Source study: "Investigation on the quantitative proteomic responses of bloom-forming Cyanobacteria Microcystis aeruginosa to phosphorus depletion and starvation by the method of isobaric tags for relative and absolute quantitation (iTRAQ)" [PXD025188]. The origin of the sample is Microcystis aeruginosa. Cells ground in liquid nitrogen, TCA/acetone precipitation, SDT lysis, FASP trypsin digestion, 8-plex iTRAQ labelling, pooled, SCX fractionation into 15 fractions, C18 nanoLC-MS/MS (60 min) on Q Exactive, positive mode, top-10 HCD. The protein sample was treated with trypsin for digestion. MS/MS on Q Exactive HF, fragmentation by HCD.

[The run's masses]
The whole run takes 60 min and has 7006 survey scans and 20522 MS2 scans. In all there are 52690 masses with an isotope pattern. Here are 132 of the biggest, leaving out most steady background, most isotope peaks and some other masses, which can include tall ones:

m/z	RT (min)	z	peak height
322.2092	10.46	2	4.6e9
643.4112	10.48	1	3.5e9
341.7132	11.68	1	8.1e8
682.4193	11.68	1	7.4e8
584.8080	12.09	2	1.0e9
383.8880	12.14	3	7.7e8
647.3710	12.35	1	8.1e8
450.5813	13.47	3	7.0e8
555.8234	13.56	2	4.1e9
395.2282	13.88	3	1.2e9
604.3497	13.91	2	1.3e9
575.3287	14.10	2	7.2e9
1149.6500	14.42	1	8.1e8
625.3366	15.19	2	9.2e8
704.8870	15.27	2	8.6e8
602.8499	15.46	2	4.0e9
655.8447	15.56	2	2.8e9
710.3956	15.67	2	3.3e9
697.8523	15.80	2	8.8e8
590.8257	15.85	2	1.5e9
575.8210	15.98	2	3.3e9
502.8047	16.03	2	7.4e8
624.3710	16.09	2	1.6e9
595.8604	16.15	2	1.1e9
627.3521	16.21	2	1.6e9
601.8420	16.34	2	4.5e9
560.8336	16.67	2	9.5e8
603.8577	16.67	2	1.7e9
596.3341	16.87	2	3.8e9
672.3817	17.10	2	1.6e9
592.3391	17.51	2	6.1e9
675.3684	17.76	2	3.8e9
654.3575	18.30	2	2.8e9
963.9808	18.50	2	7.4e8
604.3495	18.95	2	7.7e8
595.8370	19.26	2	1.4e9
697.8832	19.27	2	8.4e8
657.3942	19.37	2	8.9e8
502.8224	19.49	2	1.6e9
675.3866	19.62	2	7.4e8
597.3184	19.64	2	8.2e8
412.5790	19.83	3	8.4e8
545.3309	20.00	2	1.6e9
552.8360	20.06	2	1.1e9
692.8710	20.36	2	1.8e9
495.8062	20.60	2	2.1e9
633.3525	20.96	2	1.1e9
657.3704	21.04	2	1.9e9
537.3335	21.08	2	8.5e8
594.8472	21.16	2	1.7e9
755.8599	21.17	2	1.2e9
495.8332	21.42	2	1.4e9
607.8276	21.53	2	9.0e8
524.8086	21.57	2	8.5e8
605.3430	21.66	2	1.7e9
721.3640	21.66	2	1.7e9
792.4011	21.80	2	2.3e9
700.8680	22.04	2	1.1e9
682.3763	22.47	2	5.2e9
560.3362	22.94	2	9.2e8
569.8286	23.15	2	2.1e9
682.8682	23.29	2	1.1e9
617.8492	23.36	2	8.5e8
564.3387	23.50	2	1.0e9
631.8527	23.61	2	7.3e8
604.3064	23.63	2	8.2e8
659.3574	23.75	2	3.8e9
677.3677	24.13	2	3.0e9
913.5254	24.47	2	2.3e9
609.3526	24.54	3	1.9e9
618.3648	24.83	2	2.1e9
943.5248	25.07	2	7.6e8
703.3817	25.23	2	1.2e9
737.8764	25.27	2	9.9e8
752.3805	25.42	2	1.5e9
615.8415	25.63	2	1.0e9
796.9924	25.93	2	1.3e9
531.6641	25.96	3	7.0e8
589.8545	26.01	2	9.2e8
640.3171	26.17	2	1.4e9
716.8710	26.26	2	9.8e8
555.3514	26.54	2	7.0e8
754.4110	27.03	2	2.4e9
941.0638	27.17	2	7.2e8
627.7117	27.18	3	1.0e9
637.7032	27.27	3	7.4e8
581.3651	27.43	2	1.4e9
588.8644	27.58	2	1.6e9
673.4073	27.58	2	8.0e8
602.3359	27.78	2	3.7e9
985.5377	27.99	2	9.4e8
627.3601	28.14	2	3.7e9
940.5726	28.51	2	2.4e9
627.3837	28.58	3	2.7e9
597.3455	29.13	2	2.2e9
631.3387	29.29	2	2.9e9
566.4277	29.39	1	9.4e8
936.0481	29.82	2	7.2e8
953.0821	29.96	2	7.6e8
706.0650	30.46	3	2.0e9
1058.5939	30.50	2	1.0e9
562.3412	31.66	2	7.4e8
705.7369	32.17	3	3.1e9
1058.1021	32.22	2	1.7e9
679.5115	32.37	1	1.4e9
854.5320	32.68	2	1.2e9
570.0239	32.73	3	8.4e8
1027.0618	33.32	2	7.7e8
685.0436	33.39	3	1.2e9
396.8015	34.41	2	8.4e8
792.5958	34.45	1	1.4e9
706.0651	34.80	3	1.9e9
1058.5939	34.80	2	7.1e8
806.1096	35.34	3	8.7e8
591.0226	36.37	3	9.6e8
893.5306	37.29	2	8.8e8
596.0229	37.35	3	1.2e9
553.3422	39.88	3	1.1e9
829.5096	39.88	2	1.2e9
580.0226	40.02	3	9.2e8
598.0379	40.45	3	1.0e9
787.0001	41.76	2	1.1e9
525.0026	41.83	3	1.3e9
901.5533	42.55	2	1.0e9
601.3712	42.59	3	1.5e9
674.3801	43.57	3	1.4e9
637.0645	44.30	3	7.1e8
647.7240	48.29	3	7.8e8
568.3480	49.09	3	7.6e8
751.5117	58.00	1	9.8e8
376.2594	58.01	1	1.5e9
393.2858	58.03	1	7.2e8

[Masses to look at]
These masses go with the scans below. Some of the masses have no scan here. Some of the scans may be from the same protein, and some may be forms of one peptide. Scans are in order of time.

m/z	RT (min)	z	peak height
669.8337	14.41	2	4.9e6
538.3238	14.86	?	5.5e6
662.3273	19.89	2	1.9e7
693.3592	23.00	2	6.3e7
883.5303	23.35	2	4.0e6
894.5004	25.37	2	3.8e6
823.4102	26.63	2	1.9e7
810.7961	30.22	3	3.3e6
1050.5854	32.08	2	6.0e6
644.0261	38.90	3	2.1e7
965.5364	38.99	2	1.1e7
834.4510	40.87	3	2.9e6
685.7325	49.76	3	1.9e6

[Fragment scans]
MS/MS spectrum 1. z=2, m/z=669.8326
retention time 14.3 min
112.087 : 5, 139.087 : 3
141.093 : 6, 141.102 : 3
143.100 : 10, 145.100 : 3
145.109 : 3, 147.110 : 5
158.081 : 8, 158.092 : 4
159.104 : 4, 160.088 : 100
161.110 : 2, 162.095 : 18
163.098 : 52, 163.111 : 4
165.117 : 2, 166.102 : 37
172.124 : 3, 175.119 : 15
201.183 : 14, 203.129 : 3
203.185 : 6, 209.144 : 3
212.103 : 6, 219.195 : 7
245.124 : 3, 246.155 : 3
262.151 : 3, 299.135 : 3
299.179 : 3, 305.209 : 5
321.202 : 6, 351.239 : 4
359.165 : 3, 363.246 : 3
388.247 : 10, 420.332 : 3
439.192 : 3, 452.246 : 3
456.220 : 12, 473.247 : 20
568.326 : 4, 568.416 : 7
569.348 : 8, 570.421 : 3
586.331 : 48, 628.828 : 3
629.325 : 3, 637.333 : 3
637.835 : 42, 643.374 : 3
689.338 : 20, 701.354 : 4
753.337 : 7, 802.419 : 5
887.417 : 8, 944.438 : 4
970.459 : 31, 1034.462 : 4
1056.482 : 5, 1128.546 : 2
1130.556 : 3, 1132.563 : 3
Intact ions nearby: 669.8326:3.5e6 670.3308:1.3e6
Marked peaks: immonium R-NH3 112.087 | y1-NH3 158.092 | y1 175.119 | y2-NH3 245.124 | y2 262.151 | internal PNS 299.135 | y3-NH3 359.165 | b1 452.246 | y4-NH3 456.220 | y4 473.247 | y5-H2O 568.326 | y5 586.331 | p-CH4SO²⁺ 637.835 | b4-CH4SO 689.338 | y6 701.354 | b4 753.337 | b5-CH4SO 802.419 | y8 887.417
Assignment: (+304.21)-M(+15.99)GEDIPNSR
Estimated confidence: confident
Lower-ranked matches: none

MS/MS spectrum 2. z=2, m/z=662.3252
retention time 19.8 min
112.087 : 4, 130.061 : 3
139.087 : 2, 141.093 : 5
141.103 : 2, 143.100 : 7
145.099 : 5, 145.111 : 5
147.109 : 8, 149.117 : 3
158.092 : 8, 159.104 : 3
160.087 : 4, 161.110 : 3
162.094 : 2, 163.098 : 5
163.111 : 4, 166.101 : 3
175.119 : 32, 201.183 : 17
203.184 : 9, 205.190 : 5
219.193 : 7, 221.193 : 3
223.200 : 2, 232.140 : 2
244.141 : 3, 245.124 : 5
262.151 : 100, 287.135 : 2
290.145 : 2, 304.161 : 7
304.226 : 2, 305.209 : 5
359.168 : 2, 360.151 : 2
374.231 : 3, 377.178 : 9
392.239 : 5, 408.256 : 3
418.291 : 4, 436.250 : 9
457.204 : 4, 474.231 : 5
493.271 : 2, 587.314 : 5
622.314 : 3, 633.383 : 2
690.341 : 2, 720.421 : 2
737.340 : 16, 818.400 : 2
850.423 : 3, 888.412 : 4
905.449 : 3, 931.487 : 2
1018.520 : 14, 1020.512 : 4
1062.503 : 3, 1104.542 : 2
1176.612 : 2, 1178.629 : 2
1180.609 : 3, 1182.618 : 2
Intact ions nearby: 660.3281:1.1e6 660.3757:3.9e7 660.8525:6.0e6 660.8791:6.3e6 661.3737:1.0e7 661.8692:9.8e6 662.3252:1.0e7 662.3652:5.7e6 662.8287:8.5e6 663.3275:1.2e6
Marked peaks: immonium R-NH3 112.087 | y1-NH3 158.092 | y1 175.119 | y2-H2O 244.141 | y2-NH3 245.124 | y2 262.151 | intact tag 305.209 | y3-H2O 359.168 | y3-NH3 360.151 | y3 377.178 | a1 408.256 | b1 436.250 | y4-NH3 457.204 | y4 474.231 | b2 493.271 | y5 587.314 | b3 622.314 | b4 737.340 | b5 850.423 | y8 888.412 | b7 1062.503
Assignment: (+304.21)-MGEDIPN(+0.98)SR
Estimated confidence: confident
Lower-ranked matches: none

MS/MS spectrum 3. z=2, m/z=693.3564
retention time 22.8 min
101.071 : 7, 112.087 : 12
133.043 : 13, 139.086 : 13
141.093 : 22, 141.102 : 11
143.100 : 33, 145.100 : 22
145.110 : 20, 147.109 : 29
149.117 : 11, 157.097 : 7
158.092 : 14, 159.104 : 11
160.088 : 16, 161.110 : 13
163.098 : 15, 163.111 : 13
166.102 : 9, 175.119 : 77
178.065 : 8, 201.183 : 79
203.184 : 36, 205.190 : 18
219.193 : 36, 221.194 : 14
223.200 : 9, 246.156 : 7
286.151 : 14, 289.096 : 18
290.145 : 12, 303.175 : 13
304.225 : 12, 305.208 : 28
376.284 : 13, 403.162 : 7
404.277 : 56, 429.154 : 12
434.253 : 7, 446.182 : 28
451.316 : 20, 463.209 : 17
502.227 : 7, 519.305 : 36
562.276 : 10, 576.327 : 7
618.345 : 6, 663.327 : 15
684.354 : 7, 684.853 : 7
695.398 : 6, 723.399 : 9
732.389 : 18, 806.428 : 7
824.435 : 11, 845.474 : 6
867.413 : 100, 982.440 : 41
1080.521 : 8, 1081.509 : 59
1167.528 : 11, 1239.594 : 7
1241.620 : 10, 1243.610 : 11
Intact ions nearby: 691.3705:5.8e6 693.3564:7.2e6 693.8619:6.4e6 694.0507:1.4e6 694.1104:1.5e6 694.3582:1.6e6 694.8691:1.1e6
Marked peaks: immonium Q 101.071 | immonium R-NH3 112.087 | immonium C(cam) 133.043 | y1-NH3 158.092 | y1 175.119 | y2-NH3 286.151 | y2 303.175 | a1 376.284 | b1 404.277 | y3-NH3 446.182 | y3 463.209 | b2 519.305 | y4 562.276 | b3 576.327 | y5 663.327 | p-H2O²⁺ 684.354 | p-NH3²⁺ 684.853 | a4 695.398 | b4 723.399 | b5-H2O 806.428 | b5 824.435 | y7 867.413 | y8 982.440
Assignment: (+304.21)-VDGFTVC(+57.02)QR
Estimated confidence: confident
Lower-ranked matches: none

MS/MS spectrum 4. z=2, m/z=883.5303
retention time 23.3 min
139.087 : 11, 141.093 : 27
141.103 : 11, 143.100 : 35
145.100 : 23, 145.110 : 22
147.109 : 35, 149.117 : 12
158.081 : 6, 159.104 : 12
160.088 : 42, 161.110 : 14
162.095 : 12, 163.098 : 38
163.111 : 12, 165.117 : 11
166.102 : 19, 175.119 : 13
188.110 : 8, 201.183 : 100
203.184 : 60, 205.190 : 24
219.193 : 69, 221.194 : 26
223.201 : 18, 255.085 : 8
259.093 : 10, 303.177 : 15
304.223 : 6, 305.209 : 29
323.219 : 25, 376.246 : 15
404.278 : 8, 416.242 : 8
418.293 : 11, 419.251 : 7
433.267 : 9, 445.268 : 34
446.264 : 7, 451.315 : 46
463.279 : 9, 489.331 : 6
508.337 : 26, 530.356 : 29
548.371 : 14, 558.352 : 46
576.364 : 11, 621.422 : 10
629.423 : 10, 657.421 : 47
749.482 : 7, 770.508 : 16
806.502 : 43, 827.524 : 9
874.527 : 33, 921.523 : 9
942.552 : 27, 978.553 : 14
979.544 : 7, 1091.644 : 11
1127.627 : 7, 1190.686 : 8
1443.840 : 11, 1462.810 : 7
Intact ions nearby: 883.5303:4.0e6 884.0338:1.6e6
Marked peaks: intact tag 305.209 | b2-H2O 445.268 | y1 451.315 | b2 463.279 | y2 508.337 | a3 548.371 | b3-H2O 558.352 | b3 576.364 | y3 621.422 | b4-H2O 657.421 | y5 749.482 | b5-H2O 770.508 | y6 806.502 | b6-H2O 827.524 | p-H2O²⁺ 874.527 | y7 921.523 | b7-H2O 942.552 | y8 978.553 | y9 1091.644 | b10-H2O 1127.627 | y10 1190.686
Assignment: (+304.21)-TGIVLGN(+0.98)GGALGK(+304.21)
Estimated confidence: confident
Lower-ranked matches: none

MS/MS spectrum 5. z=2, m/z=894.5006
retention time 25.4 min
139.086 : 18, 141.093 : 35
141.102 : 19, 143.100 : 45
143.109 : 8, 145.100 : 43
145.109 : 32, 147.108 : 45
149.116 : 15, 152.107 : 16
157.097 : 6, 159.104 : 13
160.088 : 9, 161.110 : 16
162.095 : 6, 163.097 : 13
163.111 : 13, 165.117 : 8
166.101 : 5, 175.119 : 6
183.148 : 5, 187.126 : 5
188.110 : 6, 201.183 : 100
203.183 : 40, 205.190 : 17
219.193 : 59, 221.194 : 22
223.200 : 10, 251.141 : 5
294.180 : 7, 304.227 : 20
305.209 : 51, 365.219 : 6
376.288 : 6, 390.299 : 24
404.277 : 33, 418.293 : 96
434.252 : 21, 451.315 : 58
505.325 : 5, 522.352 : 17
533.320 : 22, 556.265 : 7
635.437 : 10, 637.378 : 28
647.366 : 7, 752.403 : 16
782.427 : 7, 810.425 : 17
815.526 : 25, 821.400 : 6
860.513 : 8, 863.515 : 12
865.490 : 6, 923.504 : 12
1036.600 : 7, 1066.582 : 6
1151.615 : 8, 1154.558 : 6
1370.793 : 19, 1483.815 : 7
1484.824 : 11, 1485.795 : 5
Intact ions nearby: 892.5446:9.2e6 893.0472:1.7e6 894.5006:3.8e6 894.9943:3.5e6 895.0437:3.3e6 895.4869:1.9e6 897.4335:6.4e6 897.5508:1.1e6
Marked peaks: intact tag 305.209 | b1 434.252 | y1 451.315 | a2 505.325 | b2 533.320 | y3 635.437 | b4 821.400
Assignment: (+304.21)-EVC(+57.02)QFANALK(+304.21)
Estimated confidence: fairly confident
Lower-ranked matches: none

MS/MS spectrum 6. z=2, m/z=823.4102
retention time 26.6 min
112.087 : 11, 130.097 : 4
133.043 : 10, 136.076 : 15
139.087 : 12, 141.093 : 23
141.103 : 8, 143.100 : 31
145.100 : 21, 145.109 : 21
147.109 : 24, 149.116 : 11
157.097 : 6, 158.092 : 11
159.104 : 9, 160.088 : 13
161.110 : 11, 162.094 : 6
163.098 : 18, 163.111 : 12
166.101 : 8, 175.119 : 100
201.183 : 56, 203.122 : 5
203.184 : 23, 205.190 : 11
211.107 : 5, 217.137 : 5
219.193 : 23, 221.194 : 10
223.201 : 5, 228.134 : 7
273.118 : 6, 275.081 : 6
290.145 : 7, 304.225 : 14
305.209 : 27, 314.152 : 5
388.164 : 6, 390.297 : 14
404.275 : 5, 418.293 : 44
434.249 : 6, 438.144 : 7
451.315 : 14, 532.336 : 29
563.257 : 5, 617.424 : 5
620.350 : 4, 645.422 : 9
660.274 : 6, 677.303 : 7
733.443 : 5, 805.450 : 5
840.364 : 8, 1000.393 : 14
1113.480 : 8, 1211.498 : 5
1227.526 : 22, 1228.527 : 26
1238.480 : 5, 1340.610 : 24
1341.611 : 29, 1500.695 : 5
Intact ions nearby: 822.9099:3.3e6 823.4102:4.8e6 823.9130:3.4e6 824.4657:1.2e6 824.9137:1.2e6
Marked peaks: immonium R-NH3 112.087 | immonium C(cam) 133.043 | immonium Y 136.076 | y1-NH3 158.092 | y1 175.119 | y2-NH3 273.118 | y2 290.145 | intact tag 305.209 | internal NIC(+57.02) 388.164 | a1 390.297 | b1 418.293 | internal C(+57.02)YN 438.144 | b2 532.336 | y4 563.257 | a3 617.424 | b3 645.422 | y5-NH3 660.274 | y5 677.303 | b4 805.450 | y6 840.364 | y7 1000.393 | y8 1113.480 | y9 1227.526 | y9 isotope 1228.527
Assignment: (+304.21)-INIC(+57.02)YNC(+57.02)IDR via the M+1 peak
Estimated confidence: confident
Lower-ranked matches: none

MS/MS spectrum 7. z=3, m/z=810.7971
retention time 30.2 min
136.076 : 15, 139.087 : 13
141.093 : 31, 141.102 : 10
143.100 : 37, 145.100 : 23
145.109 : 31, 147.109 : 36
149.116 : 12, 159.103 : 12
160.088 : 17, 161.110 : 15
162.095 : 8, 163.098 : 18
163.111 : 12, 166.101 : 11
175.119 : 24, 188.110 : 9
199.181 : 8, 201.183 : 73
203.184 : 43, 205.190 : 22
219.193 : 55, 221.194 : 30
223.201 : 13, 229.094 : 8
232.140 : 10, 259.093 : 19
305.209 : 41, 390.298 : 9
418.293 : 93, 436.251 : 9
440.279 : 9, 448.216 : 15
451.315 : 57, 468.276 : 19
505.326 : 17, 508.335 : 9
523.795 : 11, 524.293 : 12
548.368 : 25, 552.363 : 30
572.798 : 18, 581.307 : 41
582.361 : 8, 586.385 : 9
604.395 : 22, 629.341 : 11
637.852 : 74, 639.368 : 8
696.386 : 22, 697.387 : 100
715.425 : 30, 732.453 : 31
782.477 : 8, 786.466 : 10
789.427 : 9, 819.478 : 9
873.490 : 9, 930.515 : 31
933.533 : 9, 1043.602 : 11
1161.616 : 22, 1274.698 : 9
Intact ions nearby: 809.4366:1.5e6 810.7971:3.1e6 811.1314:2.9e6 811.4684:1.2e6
Marked peaks: immonium Y 136.076 | intact tag 305.209 | a1 390.298 | b1 418.293 | y1 451.315 | b2 505.326 | y2 552.363 | b3-H2O 586.385 | b3 604.395 | y3 715.425 | b4 732.453 | y4 786.466 | b5 819.478 | y5 873.490 | y6 930.515 | b6 933.533 | y7 1043.602 | b8 1161.616 | b9 1274.698
Assignment: (+304.21)-ISVQSNNNLLIGSAYTK(+304.21)
Estimated confidence: confident
Lower-ranked matches: none

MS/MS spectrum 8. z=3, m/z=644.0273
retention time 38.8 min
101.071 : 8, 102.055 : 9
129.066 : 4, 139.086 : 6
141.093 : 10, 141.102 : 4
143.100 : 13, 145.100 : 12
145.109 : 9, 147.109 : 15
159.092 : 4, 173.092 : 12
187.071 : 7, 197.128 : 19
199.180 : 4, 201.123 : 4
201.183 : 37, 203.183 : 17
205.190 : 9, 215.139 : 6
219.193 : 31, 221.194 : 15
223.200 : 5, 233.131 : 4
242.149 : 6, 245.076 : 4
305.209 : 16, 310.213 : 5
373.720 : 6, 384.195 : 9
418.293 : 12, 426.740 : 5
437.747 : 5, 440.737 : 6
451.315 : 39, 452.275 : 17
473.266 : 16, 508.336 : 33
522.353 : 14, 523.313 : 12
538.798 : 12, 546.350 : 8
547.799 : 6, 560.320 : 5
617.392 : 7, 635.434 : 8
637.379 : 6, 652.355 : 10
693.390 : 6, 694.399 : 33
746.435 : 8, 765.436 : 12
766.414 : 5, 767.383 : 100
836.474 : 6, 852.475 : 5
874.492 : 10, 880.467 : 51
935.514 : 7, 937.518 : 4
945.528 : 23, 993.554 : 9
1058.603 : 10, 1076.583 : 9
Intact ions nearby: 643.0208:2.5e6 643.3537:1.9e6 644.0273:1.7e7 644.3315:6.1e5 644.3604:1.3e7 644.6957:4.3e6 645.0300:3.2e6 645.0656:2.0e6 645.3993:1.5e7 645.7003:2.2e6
Marked peaks: internal AG-CO 101.071 | immonium E 102.055 | internal AG 129.066 | internal TA 173.092 | internal GE 187.071 | internal LT-H2O 197.128 | internal LT 215.139 | internal ED 245.076 | intact tag 305.209 | y1 451.315 | b1 452.275 | y2 508.336 | b2 523.313 | y3 637.379 | b3 652.355 | y4 694.399 | y5 765.436 | b4 767.383 | y6 836.474 | a5 852.475 | b5 880.467 | y7 937.518 | b6 993.554 | b7-H2O 1076.583
Assignment: (+304.21)-FAEDILTAAGEGK(+304.21)
Estimated confidence: confident
Lower-ranked matches: none

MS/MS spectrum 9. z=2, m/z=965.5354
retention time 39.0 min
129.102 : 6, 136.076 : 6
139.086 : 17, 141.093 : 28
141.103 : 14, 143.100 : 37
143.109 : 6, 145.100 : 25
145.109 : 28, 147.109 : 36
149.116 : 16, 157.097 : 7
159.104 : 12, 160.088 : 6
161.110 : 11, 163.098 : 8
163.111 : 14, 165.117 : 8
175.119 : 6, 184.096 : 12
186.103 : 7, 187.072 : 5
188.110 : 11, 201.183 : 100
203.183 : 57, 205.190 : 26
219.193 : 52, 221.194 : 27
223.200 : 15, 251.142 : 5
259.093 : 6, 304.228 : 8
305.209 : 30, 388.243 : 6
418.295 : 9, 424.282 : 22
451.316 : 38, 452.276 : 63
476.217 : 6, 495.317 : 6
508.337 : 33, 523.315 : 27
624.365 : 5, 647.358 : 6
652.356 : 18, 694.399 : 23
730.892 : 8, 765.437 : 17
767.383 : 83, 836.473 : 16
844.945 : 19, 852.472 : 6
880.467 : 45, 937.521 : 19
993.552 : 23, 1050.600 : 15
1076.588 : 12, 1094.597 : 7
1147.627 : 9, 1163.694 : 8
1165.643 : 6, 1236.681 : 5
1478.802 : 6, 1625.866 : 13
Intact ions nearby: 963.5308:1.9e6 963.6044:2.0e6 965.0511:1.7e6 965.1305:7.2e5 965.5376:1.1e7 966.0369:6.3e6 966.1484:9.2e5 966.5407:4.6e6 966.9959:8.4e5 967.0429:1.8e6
The same neutral mass as scan 8, at another charge and at about the same time. The peaks in common include scan 8's b5, b6, y1, y2, y4, y5, y6 and y7.
Marked peaks: internal GE 187.072 | intact tag 305.209 | a1 424.282 | y1 451.316 | b1 452.276 | a2 495.317 | y2 508.337 | b2 523.315 | a3 624.365 | b3 652.356 | y4 694.399 | y12-H2O²⁺ 730.892 | y5 765.437 | b4 767.383 | y6 836.473 | a5 852.472 | b5 880.467 | y7 937.521 | b6 993.552 | y8 1050.600 | b7-H2O 1076.588 | b7 1094.597 | b8-H2O 1147.627 | y9 1163.694 | b8 1165.643 | b9 1236.681 | y12 1478.802
Assignment: (+304.21)-FAEDILTAAGEGK(+304.21)
Estimated confidence: confident
Lower-ranked matches: none

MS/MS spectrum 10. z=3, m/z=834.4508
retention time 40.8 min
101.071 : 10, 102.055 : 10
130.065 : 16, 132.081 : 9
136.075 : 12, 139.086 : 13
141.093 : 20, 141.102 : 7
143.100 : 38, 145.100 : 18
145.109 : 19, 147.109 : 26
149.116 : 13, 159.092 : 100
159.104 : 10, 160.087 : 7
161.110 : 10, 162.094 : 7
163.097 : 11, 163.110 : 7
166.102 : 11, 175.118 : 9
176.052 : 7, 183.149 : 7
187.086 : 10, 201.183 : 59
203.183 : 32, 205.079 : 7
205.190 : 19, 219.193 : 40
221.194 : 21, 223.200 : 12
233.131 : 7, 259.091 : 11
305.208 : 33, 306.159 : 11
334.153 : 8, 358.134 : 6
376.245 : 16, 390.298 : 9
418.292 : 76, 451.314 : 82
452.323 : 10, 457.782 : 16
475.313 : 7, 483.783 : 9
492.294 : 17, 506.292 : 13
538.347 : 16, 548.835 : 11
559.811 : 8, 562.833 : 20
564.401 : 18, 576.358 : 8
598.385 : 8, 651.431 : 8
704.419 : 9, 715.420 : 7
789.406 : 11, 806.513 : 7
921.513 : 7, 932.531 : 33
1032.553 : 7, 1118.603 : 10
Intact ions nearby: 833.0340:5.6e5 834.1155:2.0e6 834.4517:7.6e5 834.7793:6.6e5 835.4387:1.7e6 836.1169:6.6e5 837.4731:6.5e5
Marked peaks: immonium Q 101.071 | immonium E 102.055 | immonium W 159.092 | intact tag 305.208 | internal QDN 358.134 | a1 390.298 | b1 418.292 | y1 451.314 | b2 475.313 | y2 564.401 | b3 576.358 | b4 704.419 | y5 921.513 | b6 932.531 | y6-NH3 1032.553 | b7 1118.603
Assignment: (+304.21)-LGTQEVWFWQDNQLK(+304.21) via the M+1 peak
Estimated confidence: confident
Lower-ranked matches: none

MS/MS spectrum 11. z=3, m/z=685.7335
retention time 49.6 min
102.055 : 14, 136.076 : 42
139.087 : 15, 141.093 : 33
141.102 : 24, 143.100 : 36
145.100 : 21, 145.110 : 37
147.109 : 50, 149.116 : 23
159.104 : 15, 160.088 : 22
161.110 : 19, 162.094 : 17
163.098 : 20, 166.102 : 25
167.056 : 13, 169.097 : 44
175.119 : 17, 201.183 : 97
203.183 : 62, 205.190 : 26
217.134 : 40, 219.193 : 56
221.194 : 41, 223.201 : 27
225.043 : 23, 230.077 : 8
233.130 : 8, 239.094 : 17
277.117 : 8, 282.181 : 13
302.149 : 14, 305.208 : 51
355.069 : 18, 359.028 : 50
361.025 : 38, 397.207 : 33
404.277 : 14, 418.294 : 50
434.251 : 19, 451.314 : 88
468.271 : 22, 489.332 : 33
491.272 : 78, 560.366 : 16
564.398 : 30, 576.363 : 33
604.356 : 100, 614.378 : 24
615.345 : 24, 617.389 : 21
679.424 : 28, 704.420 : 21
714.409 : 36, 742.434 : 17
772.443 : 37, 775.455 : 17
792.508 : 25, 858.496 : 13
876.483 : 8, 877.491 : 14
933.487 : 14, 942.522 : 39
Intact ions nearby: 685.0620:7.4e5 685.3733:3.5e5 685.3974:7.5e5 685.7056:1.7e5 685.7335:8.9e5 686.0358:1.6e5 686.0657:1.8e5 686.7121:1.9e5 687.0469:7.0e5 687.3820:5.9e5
Marked peaks: no assignments
Assignment: no confident match

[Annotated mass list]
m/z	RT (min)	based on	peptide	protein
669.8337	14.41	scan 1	(+304.21)-M(+15.99)GEDIPNSR	acsA
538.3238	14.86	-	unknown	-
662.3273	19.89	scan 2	(+304.21)-MGEDIPN(+0.98)SR	acsA
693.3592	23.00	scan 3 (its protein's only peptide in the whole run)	(+304.21)-VDGFTVC(+57.02)QR	DNA-binding dual master transcriptional regulator RpaA (B0JUC5) (rests on one peptide)
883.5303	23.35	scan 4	(+304.21)-TGIVLGN(+0.98)GGALGK(+304.21)	Multidrug MFS transporter (B0JI66)
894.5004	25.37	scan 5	(+304.21)-EVC(+57.02)QFANALK(+304.21)	acsA
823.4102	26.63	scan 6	(+304.21)-INIC(+57.02)YNC(+57.02)IDR via the M+1 peak	acsA
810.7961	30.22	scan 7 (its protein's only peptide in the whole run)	(+304.21)-ISVQSNNNLLIGSAYTK(+304.21)	abrB (rests on one peptide)
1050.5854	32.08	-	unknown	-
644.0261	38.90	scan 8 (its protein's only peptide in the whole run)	(+304.21)-FAEDILTAAGEGK(+304.21)	Hrp-dependent type III effector protein (B0JPZ7) (rests on one peptide)
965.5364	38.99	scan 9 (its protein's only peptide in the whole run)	(+304.21)-FAEDILTAAGEGK(+304.21)	Hrp-dependent type III effector protein (B0JPZ7) (rests on one peptide)
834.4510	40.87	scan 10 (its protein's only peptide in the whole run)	(+304.21)-LGTQEVWFWQDNQLK(+304.21) via the M+1 peak	Putative restriction endonuclease domain-containing protein (B0JHA3) (rests on one peptide)
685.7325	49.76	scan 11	unknown	-

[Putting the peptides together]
- Scans 1, 2, 5 and 6: 3 peptides of Acetyl-coenzyme A synthetase (acsA, B0JJ36). These scans cover residues 82-91, 123-132 and 374-382 of its 656 residues.